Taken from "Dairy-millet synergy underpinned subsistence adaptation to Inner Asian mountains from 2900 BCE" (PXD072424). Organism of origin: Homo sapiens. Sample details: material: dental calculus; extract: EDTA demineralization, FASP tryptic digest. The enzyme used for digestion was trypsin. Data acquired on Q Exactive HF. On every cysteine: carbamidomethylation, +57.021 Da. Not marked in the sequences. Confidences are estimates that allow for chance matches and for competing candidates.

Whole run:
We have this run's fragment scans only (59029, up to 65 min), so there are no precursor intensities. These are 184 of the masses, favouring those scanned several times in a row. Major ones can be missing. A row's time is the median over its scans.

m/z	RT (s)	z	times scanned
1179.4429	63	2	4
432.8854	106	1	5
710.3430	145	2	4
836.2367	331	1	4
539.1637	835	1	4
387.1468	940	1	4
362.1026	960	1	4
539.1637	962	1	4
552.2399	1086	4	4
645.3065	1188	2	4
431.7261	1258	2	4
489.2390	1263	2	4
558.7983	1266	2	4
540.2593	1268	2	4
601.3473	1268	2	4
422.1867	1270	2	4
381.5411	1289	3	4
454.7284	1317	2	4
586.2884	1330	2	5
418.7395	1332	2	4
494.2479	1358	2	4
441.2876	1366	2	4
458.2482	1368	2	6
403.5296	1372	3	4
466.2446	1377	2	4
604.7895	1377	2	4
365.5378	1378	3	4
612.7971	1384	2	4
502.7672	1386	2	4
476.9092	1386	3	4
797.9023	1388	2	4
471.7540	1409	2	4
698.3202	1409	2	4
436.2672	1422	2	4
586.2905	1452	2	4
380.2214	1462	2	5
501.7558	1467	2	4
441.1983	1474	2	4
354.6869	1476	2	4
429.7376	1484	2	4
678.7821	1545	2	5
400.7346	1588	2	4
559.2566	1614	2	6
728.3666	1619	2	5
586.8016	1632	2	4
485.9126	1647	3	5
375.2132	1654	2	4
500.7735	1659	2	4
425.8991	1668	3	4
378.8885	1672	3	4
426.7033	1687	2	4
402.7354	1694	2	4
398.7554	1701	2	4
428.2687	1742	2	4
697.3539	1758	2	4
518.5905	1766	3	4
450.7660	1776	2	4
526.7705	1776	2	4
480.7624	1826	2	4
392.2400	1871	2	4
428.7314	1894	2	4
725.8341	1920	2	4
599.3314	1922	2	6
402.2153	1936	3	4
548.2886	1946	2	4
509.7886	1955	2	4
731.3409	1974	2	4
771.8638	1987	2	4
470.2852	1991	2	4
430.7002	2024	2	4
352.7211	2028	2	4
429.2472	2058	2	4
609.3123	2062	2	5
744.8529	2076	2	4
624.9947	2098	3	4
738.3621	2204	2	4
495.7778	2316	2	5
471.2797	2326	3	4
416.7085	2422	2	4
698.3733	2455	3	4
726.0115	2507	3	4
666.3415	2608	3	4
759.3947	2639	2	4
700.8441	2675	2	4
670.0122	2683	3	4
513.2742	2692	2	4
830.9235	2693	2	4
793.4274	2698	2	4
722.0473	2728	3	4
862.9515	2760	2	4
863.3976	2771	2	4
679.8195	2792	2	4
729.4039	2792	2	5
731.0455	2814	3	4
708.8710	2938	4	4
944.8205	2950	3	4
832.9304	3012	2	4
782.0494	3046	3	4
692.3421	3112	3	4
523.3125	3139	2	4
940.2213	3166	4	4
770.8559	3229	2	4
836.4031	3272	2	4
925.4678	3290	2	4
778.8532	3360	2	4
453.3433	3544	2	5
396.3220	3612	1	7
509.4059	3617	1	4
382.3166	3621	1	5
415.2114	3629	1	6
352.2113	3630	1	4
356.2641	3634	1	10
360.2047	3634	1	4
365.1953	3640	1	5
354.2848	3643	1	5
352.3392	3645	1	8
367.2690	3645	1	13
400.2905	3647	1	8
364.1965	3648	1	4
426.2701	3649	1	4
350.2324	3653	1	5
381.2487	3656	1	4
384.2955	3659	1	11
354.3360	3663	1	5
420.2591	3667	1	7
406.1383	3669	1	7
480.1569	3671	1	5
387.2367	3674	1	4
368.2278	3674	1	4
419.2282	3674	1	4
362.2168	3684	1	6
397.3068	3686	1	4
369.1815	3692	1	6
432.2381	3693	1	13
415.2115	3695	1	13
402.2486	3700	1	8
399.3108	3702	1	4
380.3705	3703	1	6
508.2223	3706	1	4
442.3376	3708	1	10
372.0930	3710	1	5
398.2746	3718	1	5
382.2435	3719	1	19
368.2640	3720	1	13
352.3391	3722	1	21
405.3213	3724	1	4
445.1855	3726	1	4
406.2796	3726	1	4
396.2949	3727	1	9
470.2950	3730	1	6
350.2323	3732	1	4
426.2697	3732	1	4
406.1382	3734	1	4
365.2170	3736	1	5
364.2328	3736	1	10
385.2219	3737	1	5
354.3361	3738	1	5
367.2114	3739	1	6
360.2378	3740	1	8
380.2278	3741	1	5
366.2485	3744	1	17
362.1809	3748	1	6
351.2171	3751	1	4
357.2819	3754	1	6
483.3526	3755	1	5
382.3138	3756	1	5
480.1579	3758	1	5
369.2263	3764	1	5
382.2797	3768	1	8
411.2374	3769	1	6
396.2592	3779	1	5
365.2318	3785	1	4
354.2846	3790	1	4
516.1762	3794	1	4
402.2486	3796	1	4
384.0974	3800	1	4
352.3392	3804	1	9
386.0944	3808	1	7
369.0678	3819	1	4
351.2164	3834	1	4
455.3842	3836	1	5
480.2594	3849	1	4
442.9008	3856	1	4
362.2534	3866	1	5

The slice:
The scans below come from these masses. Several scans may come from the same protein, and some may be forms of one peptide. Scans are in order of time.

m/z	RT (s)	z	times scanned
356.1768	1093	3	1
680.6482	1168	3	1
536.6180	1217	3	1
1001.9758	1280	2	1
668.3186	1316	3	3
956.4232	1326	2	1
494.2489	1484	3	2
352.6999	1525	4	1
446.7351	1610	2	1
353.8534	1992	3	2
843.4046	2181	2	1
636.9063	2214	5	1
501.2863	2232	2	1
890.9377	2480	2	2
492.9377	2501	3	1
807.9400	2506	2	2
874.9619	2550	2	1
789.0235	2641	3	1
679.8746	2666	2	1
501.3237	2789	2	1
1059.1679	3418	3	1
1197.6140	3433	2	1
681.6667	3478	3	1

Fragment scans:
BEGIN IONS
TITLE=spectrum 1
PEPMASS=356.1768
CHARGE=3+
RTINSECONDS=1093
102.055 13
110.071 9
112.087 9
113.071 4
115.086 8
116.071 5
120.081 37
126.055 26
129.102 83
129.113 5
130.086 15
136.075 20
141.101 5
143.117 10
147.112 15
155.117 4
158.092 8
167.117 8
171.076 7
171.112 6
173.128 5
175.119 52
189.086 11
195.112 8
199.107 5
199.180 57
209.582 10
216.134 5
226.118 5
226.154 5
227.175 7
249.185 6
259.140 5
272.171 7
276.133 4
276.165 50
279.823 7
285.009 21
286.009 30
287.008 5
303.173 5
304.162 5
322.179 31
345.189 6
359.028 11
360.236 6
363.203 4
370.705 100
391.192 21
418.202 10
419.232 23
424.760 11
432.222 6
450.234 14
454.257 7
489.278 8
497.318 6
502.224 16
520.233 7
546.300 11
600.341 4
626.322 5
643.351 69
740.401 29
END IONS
Ion assignments: 102.055 [immonium E]; 112.087 [immonium R-17]; 120.081 [immonium F]; 129.113 [immonium R]; 158.092 [y1-17]; 175.119 [y1]; 199.107 [b2-17]; 216.134 [b2]; 259.140 [y2-17]; 276.165 [y2]; 345.189 [b3-18]; 363.203 [b3]; 391.192 [y3]; 432.222 [b4-18]; 450.234 [b4]; 502.224 [y4-18]; 520.233 [y4]
Match: SKFSPEN(deam)TR
Certainty: 99%
Protein: Antithrombin-III (SERPINC1, P01008)

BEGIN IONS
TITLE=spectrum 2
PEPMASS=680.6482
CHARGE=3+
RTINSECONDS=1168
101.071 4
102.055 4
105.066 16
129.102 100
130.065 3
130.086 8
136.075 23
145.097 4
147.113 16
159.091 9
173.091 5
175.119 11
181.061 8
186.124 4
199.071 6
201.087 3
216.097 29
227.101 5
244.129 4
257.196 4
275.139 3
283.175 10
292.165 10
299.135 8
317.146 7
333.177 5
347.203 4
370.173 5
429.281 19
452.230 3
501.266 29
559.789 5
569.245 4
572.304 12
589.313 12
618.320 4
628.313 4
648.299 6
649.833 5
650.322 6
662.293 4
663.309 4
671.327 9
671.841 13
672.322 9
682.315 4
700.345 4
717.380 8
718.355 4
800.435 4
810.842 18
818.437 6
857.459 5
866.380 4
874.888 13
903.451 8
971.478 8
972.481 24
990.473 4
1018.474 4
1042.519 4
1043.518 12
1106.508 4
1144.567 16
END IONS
Ion assignments: 101.071 [immonium Q]; 102.055 [immonium E]; 129.102 [y1-18]; 130.086 [y1-17]; 136.075 [immonium Y]; 147.113 [y1]; 159.091 [immonium W]; 257.196 [y2-18]; 275.139 [b2-17]; 283.175 [int. PGK]; 292.165 [b2]; 429.281 [y4]; 452.230 [y7^2+]; 569.245 [b9^2+]; 589.313 [y5]; 662.293 [b10^2+]; 700.345 [y6-17]; 810.842 [y13^2+]; 866.380 [y14-17^2+]; 874.888 [y14^2+]; 903.451 [y7]; 1018.474 [y8]
Match: YKKPECQ(deam)SDWQCPGKK
Certainty: 85%
Protein: Antileukoproteinase (SLPI, P03973)

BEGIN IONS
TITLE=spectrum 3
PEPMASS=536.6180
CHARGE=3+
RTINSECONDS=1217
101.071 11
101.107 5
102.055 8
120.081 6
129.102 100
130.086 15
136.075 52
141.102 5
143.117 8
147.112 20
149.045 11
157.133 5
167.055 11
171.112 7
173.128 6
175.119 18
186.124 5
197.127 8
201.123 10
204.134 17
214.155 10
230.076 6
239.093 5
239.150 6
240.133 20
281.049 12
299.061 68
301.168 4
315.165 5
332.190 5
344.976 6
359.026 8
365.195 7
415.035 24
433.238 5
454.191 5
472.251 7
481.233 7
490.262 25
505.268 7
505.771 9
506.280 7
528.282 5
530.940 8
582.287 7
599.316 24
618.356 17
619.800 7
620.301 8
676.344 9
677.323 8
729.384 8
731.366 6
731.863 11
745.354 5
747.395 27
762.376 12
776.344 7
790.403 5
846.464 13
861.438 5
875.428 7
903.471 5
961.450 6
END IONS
Ion assignments: 101.071 [immonium Q]; 101.107 [a1]; 102.055 [immonium E]; 120.081 [b2-18^2+]; 129.102 [y1-18]; 130.086 [y1-17]; 136.075 [immonium Y]; 147.112 [y1]; 186.124 [y2-18]; 204.134 [y2]; 230.076 [int. ND]; 239.150 [b2-18]; 240.133 [b2-17]; 301.168 [y6-17^2+]; 315.165 [y3-17]; 332.190 [y3]; 365.195 [y7-18^2+]; 433.238 [y4]; 472.251 [y5-18]; 490.262 [y5]; 505.268 [y9^2+]; 530.940 [precursor-17^3+]; 582.287 [b5-17]; 599.316 [b5]; 618.356 [y6]; 619.800 [y11^2+]; 620.301 [y11^2+ isotope]; 676.344 [y12^2+]; 729.384 [y7-18]; 731.366 [b13^2+]; 731.863 [y13-17^2+]; 745.354 [b6-17]; 747.395 [y7]; 762.376 [b6]; 846.464 [y8]; 861.438 [b7]
Match: KQINDYVEKGTQGK
Certainty: 99%
Protein: Alpha-1-antitrypsin (SERPINA1, P01009)

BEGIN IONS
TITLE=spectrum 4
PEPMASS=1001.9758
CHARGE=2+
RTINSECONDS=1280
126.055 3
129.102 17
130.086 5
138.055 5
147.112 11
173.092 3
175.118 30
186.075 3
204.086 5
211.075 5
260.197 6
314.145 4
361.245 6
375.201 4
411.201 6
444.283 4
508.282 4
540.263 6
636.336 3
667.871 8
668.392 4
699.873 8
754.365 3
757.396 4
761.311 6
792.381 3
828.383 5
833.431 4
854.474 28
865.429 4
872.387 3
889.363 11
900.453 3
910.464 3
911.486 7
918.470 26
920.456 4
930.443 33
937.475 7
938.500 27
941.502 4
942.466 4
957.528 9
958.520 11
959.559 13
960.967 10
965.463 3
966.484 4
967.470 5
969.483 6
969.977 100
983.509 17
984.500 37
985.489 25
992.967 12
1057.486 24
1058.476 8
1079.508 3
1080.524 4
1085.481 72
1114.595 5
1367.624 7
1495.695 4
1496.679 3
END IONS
Ion assignments: 129.102 [y1-18]; 130.086 [y1-17]; 147.112 [y1]; 260.197 [y2]; 314.145 [int. GQQ]; 361.245 [y3]; 411.201 [int. PGQQ]; 444.283 [y4-64]; 508.282 [y4]; 636.336 [y5]; 699.873 [y12^2+]; 757.396 [y13^2+]; 761.311 [b7]; 833.431 [y15-64^2+]; 854.474 [y8-64]; 865.429 [y15^2+]; 872.387 [b16^2+]; 889.363 [b8]; 900.453 [y8-18]; 918.470 [y8]; 969.977 [precursor-64^2+]; 992.967 [precursor-18^2+]; 1057.486 [a10]; 1085.481 [b10]; 1114.595 [y10]; 1367.624 [b13]; 1495.695 [b14]
Match: SGQ(deam)SEDRQPVPGQQM(ox)TLK
Certainty: 95%
Protein: Complement C3 (C3, P01024)

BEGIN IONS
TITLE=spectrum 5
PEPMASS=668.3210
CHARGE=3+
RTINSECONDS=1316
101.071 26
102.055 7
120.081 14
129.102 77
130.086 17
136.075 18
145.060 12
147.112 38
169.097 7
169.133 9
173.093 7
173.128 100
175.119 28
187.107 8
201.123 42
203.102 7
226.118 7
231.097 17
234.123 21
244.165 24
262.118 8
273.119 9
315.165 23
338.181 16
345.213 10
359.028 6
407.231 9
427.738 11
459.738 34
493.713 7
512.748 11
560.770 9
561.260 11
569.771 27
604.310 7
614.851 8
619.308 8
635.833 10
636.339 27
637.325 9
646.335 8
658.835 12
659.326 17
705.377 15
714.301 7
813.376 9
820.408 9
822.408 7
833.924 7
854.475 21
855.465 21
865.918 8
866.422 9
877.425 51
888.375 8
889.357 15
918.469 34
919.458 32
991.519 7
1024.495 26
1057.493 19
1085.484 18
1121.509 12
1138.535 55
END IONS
The same neutral mass as scan 4, at another charge. A modification may sit on another residue here, which would move the fragments between the two sites. Recurring here: that scan's b8, b10, y1, y5 and y8.
Ion assignments: 101.071 [immonium Q]; 102.055 [immonium E]; 129.102 [y1-18]; 130.086 [y1-17]; 145.060 [b2]; 147.112 [y1]; 273.119 [b3]; 427.738 [y8-64^2+]; 459.738 [y8^2+]; 493.713 [b9^2+]; 619.308 [y5-17]; 636.339 [y5]; 822.408 [y14^2+]; 833.924 [y15-64^2+]; 854.475 [y8-64]; 865.918 [y15^2+]; 866.422 [y15^2+ isotope]; 889.357 [b8]; 918.469 [y8]; 1057.493 [a10]; 1085.484 [b10]
Match: SGQSEDRQ(deam)PVPGQQM(ox)TLK
Certainty: 85%
Protein: Complement C3 (C3, P01024)

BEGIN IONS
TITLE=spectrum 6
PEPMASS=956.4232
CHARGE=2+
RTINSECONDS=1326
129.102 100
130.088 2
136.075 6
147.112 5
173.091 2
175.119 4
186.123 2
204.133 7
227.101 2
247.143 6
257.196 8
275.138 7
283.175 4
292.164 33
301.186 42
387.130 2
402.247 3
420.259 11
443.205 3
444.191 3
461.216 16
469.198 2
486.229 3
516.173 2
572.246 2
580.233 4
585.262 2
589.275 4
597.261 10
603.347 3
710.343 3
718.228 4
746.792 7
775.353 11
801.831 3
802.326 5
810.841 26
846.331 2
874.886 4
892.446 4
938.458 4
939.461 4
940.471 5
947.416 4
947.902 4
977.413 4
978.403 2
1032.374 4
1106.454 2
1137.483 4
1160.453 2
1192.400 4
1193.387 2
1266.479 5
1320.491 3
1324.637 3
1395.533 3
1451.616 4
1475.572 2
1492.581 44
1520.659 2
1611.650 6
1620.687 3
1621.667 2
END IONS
Relative to scan 2, this peptide measures about 128.09 Da lighter. Recurring here: scan 2's b2 and y1. Shifted by that mass, divided by the ion's charge: scan 2's y4 to 301.186 (y3 here), y5 to 461.216 (y4 here), y7 to 775.353 (y6 here), y13^2+ to 746.792 (y12^2+ here), y14^2+ to 810.841 (y13^2+ here).
Ion assignments: 129.102 [y1-18]; 130.088 [y1-17]; 136.075 [immonium Y]; 147.112 [y1]; 186.123 [y2-18]; 204.133 [y2]; 227.101 [int. PE]; 257.196 [int. KK]; 275.138 [b2-17]; 283.175 [y3-18]; 292.164 [b2]; 301.186 [y3]; 387.130 [int. PEC]; 402.247 [b3-18]; 420.259 [b3]; 443.205 [y4-18]; 444.191 [y4-17]; 461.216 [y4]; 516.173 [int. PECQ(deam)]; 572.246 [y5-17]; 589.275 [y5]; 718.228 [int. PECQ(deam)SD]; 746.792 [y12^2+]; 775.353 [y6]; 801.831 [y13-18^2+]; 802.326 [y13-17^2+]; 810.841 [y13^2+]; 874.886 [y14^2+]; 947.416 [precursor-18^2+]; 947.902 [precursor-17^2+]; 977.413 [y8]; 1106.454 [y9]; 1137.483 [b9]; 1266.479 [y10]; 1395.533 [y11]; 1451.616 [b11]; 1492.581 [y12]; 1611.650 [b12]
Match: YKKPECQ(deam)SDWQCPGK
Certainty: 98%
Protein: Antileukoproteinase (SLPI, P03973)

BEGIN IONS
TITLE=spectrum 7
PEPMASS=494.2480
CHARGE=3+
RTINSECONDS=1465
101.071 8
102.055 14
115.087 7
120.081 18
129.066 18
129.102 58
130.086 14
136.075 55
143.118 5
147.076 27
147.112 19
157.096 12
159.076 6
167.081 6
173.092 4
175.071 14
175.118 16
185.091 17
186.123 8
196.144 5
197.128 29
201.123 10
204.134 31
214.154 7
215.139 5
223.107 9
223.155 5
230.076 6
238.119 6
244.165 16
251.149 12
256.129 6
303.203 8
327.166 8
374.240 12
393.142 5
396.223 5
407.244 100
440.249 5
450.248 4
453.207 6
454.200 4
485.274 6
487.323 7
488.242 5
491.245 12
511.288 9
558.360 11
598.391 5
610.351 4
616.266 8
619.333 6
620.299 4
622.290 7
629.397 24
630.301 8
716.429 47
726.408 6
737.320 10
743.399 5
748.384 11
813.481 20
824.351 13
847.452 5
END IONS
Compared with scan 3, this peptide measures about 127.11 Da lighter. The peaks in common include that scan's y1 and y2. Shifted by that mass: that scan's y6 to 491.245 (y5 here).
Ion assignments: 101.071 [a1]; 102.055 [immonium E]; 129.102 [y1-18]; 130.086 [y1-17]; 136.075 [immonium Y]; 147.112 [y1]; 186.123 [y2-18]; 204.134 [y2]; 214.154 [a2]; 393.142 [int. NDY]; 453.207 [b4-18]; 454.200 [b4-17]; 488.242 [precursor-18^3+]; 491.245 [y5]; 616.266 [b5-18]; 619.333 [y6]; 620.299 [y11^2+]; 630.301 [b11-18^2+]; 748.384 [y7]; 847.452 [y8]
Match: QINDYVEKGTQ(deam)GK
Certainty: 95%
Protein: Alpha-1-antitrypsin (SERPINA1, P01009)

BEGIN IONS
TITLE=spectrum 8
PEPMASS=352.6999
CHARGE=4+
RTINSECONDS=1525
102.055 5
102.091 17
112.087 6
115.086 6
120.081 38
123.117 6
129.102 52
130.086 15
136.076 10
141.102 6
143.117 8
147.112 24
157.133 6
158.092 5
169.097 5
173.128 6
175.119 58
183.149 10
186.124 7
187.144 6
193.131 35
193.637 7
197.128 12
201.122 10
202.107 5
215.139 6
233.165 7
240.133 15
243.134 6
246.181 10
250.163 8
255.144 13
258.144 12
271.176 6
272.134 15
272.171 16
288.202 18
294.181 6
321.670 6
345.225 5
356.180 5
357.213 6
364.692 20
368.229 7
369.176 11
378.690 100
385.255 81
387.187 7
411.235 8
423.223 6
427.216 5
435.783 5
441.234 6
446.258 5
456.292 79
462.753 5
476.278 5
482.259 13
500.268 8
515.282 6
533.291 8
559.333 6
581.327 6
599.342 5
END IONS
Ion assignments: 112.087 [immonium R-17]; 158.092 [y1-17]; 175.119 [y1]; 193.131 [y3^2+]; 197.128 [int. PV]; 255.144 [y2-17]; 272.134 [b2]; 272.171 [y2]; 321.670 [b5^2+]; 368.229 [y3-17]; 378.690 [b6^2+]; 385.255 [y3]; 427.216 [b7^2+]; 456.292 [y4]
Match: RN(deam)RN(deam)VNPVALPR
Certainty: 75%
Other possibilities: RN(deam)RNVN(deam)PVALPR 20%
The peaks do not settle the modification site.
Protein: Cathepsin G (CTSG, P08311)

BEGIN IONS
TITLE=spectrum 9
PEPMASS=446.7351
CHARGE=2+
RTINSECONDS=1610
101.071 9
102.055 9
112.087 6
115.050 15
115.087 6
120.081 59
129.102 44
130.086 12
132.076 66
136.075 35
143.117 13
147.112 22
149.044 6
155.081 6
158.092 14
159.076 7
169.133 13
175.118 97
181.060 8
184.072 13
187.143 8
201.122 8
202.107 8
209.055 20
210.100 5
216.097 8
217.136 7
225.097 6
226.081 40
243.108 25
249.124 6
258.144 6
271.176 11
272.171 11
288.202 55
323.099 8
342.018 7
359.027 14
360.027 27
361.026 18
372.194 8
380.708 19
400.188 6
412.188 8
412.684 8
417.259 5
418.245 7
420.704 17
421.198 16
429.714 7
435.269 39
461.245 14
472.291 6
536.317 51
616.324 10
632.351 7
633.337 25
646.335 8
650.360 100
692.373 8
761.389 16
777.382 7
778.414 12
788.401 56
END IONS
Ion assignments: 101.071 [immonium Q]; 112.087 [immonium R-17]; 120.081 [immonium F]; 158.092 [y1-17]; 175.118 [y1]; 216.097 [int. NT]; 225.097 [b2-18]; 226.081 [b2-17]; 243.108 [b2]; 249.124 [int. TF]; 271.176 [y2-17]; 288.202 [y2]; 380.708 [y6-18^2+]; 417.259 [y3-18]; 418.245 [y3-17]; 435.269 [y3]; 536.317 [y4]; 632.351 [y5-18]; 633.337 [y5-17]; 650.360 [y5]; 761.389 [y6-17]; 778.414 [y6]
Match: NQNTFLR
Certainty: 99%
Protein: Eosinophil cationic protein (RNASE3, P12724)

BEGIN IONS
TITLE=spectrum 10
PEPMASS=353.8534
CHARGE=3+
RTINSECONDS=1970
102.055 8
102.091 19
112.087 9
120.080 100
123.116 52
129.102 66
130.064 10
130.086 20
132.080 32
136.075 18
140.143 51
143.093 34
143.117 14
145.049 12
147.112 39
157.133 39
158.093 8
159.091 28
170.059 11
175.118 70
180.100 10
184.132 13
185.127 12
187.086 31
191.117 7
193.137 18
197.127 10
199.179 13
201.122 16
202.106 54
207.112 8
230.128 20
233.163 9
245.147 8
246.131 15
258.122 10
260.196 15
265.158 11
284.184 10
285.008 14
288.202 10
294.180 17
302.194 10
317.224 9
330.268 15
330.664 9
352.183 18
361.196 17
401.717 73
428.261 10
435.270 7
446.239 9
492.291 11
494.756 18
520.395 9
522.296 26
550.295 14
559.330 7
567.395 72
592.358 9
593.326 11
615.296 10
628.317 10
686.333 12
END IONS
Ion assignments: 112.087 [immonium R-17]; 158.093 [y1-17]; 159.091 [immonium W]; 175.118 [y1]; 230.128 [a2]; 258.122 [b2]; 352.183 [y5^2+]; 401.717 [y6^2+]; 494.756 [y7^2+]; 615.296 [y4-17]; 686.333 [y5-17]
Match: AWVAWRN(deam)R
Certainty: 99%
Protein: Lysozyme C (LYZ, P61626)

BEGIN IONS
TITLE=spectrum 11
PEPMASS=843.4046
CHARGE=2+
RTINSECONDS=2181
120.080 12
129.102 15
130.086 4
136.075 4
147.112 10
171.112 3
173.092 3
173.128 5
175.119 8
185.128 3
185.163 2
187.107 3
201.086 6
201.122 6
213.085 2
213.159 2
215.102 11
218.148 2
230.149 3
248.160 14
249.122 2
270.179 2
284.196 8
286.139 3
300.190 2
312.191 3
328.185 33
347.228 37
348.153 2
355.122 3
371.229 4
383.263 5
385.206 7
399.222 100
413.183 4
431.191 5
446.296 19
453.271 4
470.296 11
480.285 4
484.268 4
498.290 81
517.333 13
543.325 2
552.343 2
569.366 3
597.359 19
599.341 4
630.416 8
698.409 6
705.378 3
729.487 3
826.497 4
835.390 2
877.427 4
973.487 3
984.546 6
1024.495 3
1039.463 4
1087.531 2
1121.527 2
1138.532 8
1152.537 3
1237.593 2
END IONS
Ion assignments: 120.080 [immonium F]; 129.102 [y1-18]; 130.086 [y1-17]; 147.112 [y1]; 173.092 [a2]; 201.086 [b2]; 348.153 [b3]; 431.191 [b4-18]; 705.378 [y6]; 877.427 [y8]; 1024.495 [y9]; 1121.527 [y10-17]; 1138.532 [y10]; 1237.593 [y11]
Match: EAFTVNFGDTEEAKK
Certainty: 90%
Protein: Alpha-1-antitrypsin (SERPINA1, P01009)

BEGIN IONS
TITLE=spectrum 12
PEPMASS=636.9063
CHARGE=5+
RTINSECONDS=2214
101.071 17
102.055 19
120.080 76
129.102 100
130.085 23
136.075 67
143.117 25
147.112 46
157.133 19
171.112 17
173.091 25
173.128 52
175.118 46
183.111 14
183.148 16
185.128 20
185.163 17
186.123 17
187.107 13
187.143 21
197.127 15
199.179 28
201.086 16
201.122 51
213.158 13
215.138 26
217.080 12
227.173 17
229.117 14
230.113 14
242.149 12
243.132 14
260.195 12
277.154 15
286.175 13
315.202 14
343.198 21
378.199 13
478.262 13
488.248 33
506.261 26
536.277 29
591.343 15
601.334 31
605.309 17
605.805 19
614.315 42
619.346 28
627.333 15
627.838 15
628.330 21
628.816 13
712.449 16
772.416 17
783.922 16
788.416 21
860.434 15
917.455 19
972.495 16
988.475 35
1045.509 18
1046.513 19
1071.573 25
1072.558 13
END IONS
Ion assignments: 101.071 [immonium Q]; 102.055 [immonium E]; 120.080 [immonium F]; 129.102 [y1-18]; 130.085 [y1-17]; 147.112 [y1]; 187.143 [a2]; 197.127 [b2-18]; 215.138 [b2]; 260.195 [y2]; 315.202 [a3]; 343.198 [b3]; 788.416 [y7]; 972.495 [y9]
Match: TLQLETSFM(ox)GN(deam)KHIEDTGSTPSIGENDLK as its M+1 isotope
Certainty: 60%
Protein: Rapamycin-insensitive companion of mTOR (RICTOR, Q6R327), if the peptide is right

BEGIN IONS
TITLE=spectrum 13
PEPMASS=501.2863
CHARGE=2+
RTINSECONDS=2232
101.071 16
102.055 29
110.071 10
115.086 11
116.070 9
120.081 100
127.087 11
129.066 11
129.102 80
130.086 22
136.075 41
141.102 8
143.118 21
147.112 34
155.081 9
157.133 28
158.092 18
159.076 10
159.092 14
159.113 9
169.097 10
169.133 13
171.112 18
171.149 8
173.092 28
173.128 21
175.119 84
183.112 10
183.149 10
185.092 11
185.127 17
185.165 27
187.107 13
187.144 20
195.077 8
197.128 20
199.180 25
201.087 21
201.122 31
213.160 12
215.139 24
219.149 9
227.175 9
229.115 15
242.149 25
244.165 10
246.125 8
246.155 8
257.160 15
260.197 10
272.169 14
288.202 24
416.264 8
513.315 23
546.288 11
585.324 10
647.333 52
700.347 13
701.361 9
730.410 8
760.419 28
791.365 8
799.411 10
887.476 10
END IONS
Ion assignments: 101.071 [a2]; 102.055 [immonium E]; 129.066 [b2]; 158.092 [y1-17]; 175.119 [y1]; 242.149 [b3]; 288.202 [y2]; 546.288 [y4]; 585.324 [b6]; 647.333 [y5]; 760.419 [y6]
Match: AGLLTEEIR
Certainty: 90%

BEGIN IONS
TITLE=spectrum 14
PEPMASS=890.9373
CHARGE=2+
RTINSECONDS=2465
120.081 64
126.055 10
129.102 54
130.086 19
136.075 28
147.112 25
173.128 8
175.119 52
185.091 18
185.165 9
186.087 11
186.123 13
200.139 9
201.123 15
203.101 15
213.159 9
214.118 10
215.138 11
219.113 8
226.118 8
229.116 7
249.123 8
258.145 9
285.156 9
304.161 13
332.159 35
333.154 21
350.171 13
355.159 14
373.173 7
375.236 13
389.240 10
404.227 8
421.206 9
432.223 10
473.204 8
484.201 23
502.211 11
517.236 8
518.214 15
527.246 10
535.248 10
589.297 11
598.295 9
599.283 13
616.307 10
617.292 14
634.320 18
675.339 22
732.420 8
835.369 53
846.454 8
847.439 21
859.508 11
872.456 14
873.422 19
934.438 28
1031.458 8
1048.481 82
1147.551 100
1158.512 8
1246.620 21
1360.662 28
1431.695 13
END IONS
Ion assignments: 120.081 [immonium F]; 173.128 [int. SI-28]; 175.119 [y1]; 185.091 [b2-18]; 186.087 [int. AN]; 186.123 [int. NV-28]; 201.123 [int. SI]; 203.101 [b2]; 214.118 [int. NV]; 219.113 [int. FA]; 249.123 [int. TF]; 285.156 [int. ANV]; 332.159 [b3-18]; 333.154 [int. FAN]; 350.171 [b3]; 375.236 [y3]; 421.206 [b4]; 432.223 [int. FANV]; 517.236 [b5-18]; 535.248 [b5]; 616.307 [b6-18]; 617.292 [b6-17]; 634.320 [b6]; 675.339 [y6]; 835.369 [y7]; 847.439 [b8]; 934.438 [y8]; 1031.458 [y9-17]; 1048.481 [y9]; 1147.551 [y10]; 1246.620 [y11]; 1360.662 [y12]; 1431.695 [y13]
Match: TTFANVVNVCGNQ(deam)SIR
Certainty: 65%
Other possibilities: TTFANVVNVCGN(deam)QSIR 30%
The peaks do not settle the modification site.
Protein: Eosinophil cationic protein (RNASE3, P12724)

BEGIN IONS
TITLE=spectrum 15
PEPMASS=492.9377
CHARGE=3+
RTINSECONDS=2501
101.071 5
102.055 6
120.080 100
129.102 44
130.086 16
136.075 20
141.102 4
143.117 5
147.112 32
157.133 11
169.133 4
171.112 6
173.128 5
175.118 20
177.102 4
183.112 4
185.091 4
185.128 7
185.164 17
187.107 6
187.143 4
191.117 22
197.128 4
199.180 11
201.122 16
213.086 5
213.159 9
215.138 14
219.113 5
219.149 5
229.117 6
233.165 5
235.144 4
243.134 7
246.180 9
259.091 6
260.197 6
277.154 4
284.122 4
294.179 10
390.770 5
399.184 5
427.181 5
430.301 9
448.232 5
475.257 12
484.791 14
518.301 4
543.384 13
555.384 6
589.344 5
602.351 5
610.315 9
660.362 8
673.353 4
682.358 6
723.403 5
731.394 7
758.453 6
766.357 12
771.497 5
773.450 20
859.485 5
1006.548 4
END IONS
Ion assignments: 101.071 [immonium Q]; 102.055 [immonium E]; 120.080 [immonium F]; 129.102 [y1-18]; 130.086 [y1-17]; 147.112 [y1]; 215.138 [a2]; 243.134 [b2]; 260.197 [y2]; 602.351 [y5]; 673.353 [y11-18^2+]; 682.358 [y11^2+]; 731.394 [y6]; 859.485 [y7]; 1006.548 [y8]
Match: IEEVFKEVQN(deam)LK
Certainty: 50%
Other possibilities: IEEVFKEVQ(deam)NLK 45%
The peaks do not settle the modification site.
Protein: Fibroleukin (FGL2, Q14314)

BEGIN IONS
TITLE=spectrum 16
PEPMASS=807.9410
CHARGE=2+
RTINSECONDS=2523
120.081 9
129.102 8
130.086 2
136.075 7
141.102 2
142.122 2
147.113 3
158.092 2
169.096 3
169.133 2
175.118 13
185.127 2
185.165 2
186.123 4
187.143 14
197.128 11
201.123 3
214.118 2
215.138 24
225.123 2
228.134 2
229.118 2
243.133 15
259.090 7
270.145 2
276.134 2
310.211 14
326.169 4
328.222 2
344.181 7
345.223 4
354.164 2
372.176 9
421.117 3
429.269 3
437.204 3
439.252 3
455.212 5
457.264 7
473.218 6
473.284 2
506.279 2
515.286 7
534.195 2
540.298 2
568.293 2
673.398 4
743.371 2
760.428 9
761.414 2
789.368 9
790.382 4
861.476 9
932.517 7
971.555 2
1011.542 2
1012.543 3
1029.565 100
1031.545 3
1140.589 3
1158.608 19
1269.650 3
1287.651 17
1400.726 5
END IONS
Ion assignments: 158.092 [y1-17]; 175.118 [y1]; 215.138 [a2]; 225.123 [b2-18]; 228.134 [int. IGG]; 243.133 [b2]; 326.169 [b3-18]; 344.181 [b3]; 354.164 [int. ELE-18]; 372.176 [int. ELE]; 429.269 [a4]; 439.252 [b4-18]; 457.264 [b4]; 1140.589 [y12-18]; 1158.608 [y12]
Match: LETLAAIGGGELESVR
Certainty: 55%

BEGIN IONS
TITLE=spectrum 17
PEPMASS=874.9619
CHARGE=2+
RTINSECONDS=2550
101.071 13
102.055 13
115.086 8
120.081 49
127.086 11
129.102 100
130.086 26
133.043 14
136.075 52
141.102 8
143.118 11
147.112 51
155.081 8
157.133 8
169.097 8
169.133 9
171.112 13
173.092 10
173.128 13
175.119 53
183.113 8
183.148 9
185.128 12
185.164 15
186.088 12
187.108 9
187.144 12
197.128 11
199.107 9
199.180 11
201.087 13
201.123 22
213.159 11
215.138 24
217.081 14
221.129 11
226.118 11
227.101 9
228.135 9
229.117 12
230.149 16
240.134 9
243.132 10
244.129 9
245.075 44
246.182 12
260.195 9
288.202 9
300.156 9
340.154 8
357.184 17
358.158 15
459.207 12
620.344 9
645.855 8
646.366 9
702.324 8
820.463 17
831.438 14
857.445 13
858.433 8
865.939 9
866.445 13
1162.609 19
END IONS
Ion assignments: 101.071 [immonium Q]; 102.055 [immonium E]; 129.102 [y1-18]; 130.086 [y1-17]; 133.043 [immonium C(cam)]; 147.112 [y1]; 217.081 [a2]; 245.075 [b2]; 246.182 [y2]; 340.154 [b3-18]; 358.158 [b3]; 459.207 [b4]; 620.344 [y5]; 645.855 [y11^2+]; 702.324 [b6]; 820.463 [y7]; 865.939 [precursor-18^2+]; 866.445 [precursor-17^2+]; 1162.609 [y10]
Match: DELTKN(deam)QVSLTCLVK
Certainty: 95%
Protein: Immunoglobulin gamma-1 heavy chain (P0DOX5) (or a close relative)

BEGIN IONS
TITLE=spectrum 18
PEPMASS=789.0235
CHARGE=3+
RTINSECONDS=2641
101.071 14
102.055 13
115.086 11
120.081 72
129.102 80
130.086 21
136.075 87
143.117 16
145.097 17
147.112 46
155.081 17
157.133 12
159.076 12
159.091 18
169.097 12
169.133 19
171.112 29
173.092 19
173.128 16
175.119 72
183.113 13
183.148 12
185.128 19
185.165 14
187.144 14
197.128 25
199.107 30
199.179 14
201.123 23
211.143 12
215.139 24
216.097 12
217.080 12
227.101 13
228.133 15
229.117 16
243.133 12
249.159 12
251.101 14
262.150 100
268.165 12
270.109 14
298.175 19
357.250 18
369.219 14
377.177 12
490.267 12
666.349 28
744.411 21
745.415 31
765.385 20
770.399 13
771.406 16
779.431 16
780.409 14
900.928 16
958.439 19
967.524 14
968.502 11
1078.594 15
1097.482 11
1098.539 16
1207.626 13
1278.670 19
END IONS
Ion assignments: 101.071 [immonium Q]; 120.081 [immonium F]; 136.075 [immonium Y]; 145.097 [a2]; 155.081 [b2-18]; 173.092 [b2]; 175.119 [y1]; 262.150 [y2]; 270.109 [b3-17]; 377.177 [y3]; 765.385 [y6]; 900.928 [y16^2+]; 958.439 [y17^2+]
Match: ATNYN(deam)AGDRSTDYGIFQIN(deam)SR
Certainty: 80%
Other possibilities: ATN(deam)YNAGDRSTDYGIFQIN(deam)SR 10%
The peaks do not settle the modification site.
Protein: Lysozyme C (LYZ, P61626)

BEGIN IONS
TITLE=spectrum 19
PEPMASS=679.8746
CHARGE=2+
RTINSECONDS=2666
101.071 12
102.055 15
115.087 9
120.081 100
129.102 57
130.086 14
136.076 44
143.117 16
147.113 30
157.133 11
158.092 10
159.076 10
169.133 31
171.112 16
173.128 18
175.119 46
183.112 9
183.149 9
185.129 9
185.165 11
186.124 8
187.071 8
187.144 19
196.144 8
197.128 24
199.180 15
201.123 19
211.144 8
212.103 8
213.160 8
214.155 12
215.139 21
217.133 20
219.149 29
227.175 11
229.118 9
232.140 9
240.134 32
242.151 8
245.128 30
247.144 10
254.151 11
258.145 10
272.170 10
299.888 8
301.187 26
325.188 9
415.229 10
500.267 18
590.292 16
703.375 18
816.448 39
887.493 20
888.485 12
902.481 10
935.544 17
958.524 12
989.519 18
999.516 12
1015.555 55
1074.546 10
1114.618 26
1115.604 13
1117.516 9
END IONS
Ion assignments: 101.071 [immonium Q]; 102.055 [immonium E]; 120.081 [immonium F]; 158.092 [y1-17]; 175.119 [y1]; 217.133 [a2]; 232.140 [y2]; 245.128 [b2]; 254.151 [int. PVG]; 325.188 [int. PVGA]; 590.292 [y5]; 703.375 [y6]; 816.448 [y7]; 887.493 [y8]; 958.524 [y9]; 1015.555 [y10]; 1114.618 [y11]
Match: FPVGAALLTQEGR
Certainty: 99%
Protein: Cytidine deaminase (CDA, P32320)

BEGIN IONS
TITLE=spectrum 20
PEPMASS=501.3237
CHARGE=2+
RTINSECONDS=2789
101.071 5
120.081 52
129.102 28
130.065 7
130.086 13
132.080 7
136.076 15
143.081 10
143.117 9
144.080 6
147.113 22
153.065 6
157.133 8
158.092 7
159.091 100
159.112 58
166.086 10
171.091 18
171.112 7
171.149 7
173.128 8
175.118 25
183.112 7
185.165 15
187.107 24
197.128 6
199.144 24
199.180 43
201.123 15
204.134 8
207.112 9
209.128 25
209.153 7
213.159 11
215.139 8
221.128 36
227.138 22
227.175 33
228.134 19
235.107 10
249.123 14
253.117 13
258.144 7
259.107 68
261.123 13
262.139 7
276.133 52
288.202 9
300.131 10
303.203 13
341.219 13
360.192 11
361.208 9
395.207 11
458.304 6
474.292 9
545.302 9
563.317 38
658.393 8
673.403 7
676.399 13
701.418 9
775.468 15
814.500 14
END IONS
Ion assignments: 129.102 [y1-18]; 130.086 [y1-17]; 136.076 [immonium Y]; 147.113 [y1]; 187.107 [y2-17]; 199.180 [a2]; 204.134 [y2]; 227.175 [b2]; 303.203 [y3]; 360.192 [int. PYV]; 563.317 [y5]; 676.399 [y6]; 775.468 [y7]
Match: ILVLPYVGK
Certainty: 99%
Protein: Serpin B6 (SERPINB6, P35237)

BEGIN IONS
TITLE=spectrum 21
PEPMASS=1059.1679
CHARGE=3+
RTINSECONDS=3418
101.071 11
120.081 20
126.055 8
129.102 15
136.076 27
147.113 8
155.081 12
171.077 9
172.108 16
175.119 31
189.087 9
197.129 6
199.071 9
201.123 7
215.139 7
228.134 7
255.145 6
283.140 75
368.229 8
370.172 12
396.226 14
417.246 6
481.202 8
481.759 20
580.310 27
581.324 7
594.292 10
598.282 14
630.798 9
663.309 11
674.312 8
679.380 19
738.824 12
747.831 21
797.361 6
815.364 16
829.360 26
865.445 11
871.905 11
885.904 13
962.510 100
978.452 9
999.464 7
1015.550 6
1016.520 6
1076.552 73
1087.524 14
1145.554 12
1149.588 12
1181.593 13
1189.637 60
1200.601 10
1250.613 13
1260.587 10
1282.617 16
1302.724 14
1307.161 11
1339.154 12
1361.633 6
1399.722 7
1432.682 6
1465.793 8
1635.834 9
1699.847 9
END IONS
Ion assignments: 101.071 [immonium Q]; 136.076 [immonium Y]; 155.081 [int. PG]; 175.119 [y1]; 189.087 [a2]; 199.071 [b2-18]; 201.123 [int. LS]; 228.134 [int. IN]; 283.140 [int. PGQ]; 370.172 [int. SPGQ]; 396.226 [int. PGQL]; 417.246 [y3]; 481.202 [b5-18]; 481.759 [y7^2+]; 580.310 [y4]; 594.292 [b6-18]; 598.282 [int. PGQLSD]; 679.380 [y5]; 962.510 [y7]; 1076.552 [y8]; 1149.588 [y18-64^2+]; 1181.593 [y18^2+]; 1189.637 [y9]; 1250.613 [y20-64^2+]; 1282.617 [y20^2+]; 1302.724 [y10]; 1307.161 [y21-64^2+]; 1339.154 [y21^2+]; 1361.633 [b12]; 1465.793 [y11]; 1699.847 [y13]
Match: ESPGQLSDYRVEN(deam)SM(ox)YIINPWVYLER
Certainty: 98%
Protein: Protein LEG1 homolog (LEG1, Q6P5S2)

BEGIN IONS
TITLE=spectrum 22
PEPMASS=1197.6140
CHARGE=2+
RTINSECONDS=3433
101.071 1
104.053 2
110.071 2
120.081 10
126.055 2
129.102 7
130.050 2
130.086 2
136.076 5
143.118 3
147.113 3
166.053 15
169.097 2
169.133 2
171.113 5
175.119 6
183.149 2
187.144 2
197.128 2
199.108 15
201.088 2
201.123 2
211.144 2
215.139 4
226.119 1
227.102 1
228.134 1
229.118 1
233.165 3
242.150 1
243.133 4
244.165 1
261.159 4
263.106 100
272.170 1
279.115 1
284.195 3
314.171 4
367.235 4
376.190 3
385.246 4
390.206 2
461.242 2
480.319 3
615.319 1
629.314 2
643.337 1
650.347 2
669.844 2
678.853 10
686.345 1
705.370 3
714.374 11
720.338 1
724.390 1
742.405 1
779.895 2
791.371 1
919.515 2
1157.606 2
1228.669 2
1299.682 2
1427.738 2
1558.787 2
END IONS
Ion assignments: 104.053 [immonium M]; 120.081 [immonium F]; 143.118 [a2]; 166.053 [y1]; 171.113 [b2]; 183.149 [int. IP-28]; 187.144 [int. LT-28]; 197.128 [int. LT-18]; 199.108 [y2-64]; 201.088 [int. EA]; 201.123 [int. ID-28]; 211.144 [int. IP]; 215.139 [int. LT]; 229.118 [int. ID]; 233.165 [int. FL-28]; 243.133 [int. LE]; 261.159 [int. FL]; 263.106 [y2]; 279.115 [int. MF]; 284.195 [b3]; 314.171 [int. LEA]; 367.235 [b4-18]; 376.190 [y3]; 385.246 [b4]; 461.242 [int. FLEA]; 480.319 [b5-18]; 650.347 [b13^2+]; 669.844 [b14-18^2+]; 678.853 [b14^2+]; 705.370 [b15-18^2+]; 714.374 [b15^2+]; 724.390 [b7-18]; 742.405 [b7]; 779.895 [b16^2+]; 1157.606 [b11]; 1299.682 [b13]; 1427.738 [b15]; 1558.787 [b16]
Match: AVLTIDEKGTEAAGAMFLEAIPM(ox)
Certainty: 65%
Other possibilities: AVLTIDEKGTEAAGAMFLEAIP(ox)M 25%
The peaks do not settle the modification site.
Protein: Alpha-1-antitrypsin (SERPINA1, P01009)

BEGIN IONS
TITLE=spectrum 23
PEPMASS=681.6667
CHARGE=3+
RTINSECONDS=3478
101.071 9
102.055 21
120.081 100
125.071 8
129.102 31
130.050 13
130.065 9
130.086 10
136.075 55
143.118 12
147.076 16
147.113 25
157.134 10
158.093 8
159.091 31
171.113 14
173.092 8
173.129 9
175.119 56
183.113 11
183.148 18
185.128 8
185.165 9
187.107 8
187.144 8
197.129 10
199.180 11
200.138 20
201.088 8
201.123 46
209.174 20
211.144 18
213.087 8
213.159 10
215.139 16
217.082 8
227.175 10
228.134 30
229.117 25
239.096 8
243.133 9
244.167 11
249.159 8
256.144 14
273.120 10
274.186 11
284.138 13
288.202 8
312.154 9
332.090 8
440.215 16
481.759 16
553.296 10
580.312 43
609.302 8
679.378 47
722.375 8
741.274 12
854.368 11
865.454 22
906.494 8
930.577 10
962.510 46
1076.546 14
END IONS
Against scan 21, the neutral mass is about 1132.50 Da lighter. Recurring here: scan 21's y1, y4, y5, y7, y7^2+ and y8.
Ion assignments: 102.055 [immonium E]; 136.075 [immonium Y]; 158.093 [y1-17]; 159.091 [immonium W]; 175.119 [y1]; 201.123 [a2]; 229.117 [b2]; 481.759 [y7^2+]; 580.312 [y4]; 679.378 [y5]; 741.274 [b6]; 854.368 [b7]; 865.454 [y6]; 962.510 [y7]; 1076.546 [y8]
Match: VEN(deam)SM(ox)YIINPWVYLER
Certainty: 95%
Protein: Protein LEG1 homolog (LEG1, Q6P5S2)

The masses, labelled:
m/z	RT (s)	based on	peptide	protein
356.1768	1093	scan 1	SKFSPEN(deam)TR	SERPINC1
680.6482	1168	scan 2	YKKPECQ(deam)SDWQCPGKK	SLPI
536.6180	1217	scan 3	KQINDYVEKGTQGK	SERPINA1
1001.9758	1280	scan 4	SGQ(deam)SEDRQPVPGQQM(ox)TLK	C3
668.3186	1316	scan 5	SGQSEDRQ(deam)PVPGQQM(ox)TLK	C3
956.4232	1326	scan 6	YKKPECQ(deam)SDWQCPGK	SLPI
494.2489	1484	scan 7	QINDYVEKGTQ(deam)GK	SERPINA1
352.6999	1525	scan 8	RN(deam)RN(deam)VNPVALPR (site uncertain)	CTSG
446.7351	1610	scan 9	NQNTFLR	RNASE3
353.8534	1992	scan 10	AWVAWRN(deam)R	LYZ
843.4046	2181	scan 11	EAFTVNFGDTEEAKK	SERPINA1
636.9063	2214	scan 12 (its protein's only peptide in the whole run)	TLQLETSFM(ox)GN(deam)KHIEDTGSTPSIGENDLK as its M+1 isotope (uncertain)	RICTOR, if the peptide is right (rests on one peptide)
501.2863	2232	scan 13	AGLLTEEIR	-
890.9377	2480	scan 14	TTFANVVNVCGNQ(deam)SIR (site uncertain)	RNASE3
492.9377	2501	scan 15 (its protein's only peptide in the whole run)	IEEVFKEVQN(deam)LK (site uncertain)	FGL2 (rests on one peptide)
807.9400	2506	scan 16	LETLAAIGGGELESVR (uncertain)	-
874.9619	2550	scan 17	DELTKN(deam)QVSLTCLVK	Immunoglobulin gamma-1 heavy chain (P0DOX5) (or a close relative)
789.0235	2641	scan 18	ATNYN(deam)AGDRSTDYGIFQIN(deam)SR (site uncertain)	LYZ
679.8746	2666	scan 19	FPVGAALLTQEGR	CDA
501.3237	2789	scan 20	ILVLPYVGK	SERPINB6
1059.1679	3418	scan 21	ESPGQLSDYRVEN(deam)SM(ox)YIINPWVYLER	LEG1
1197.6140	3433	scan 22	AVLTIDEKGTEAAGAMFLEAIPM(ox) (site uncertain)	SERPINA1
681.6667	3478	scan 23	VEN(deam)SM(ox)YIINPWVYLER	LEG1

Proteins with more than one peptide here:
- Scans 2 and 6: 2 peptides of Antileukoproteinase (SLPI, P03973). These scans cover residues 46-61 of its 132 residues.
- Scans 3, 7, 11 and 22: 4 peptides of Alpha-1-antitrypsin (SERPINA1, P01009). These scans cover residues 165-192 and 360-382 of its 418 residues.
- Scans 9 and 14: 2 peptides of Eosinophil cationic protein (RNASE3, P12724). These scans cover residues 66-88 of its 160 residues.
- Scans 10 and 18: 2 peptides of Lysozyme C (LYZ, P61626). These scans cover residues 60-80 and 126-133 of its 148 residues.
- Scans 21 and 23: 2 peptides of Protein LEG1 homolog (LEG1, Q6P5S2). These scans cover residues 35-60 of its 330 residues.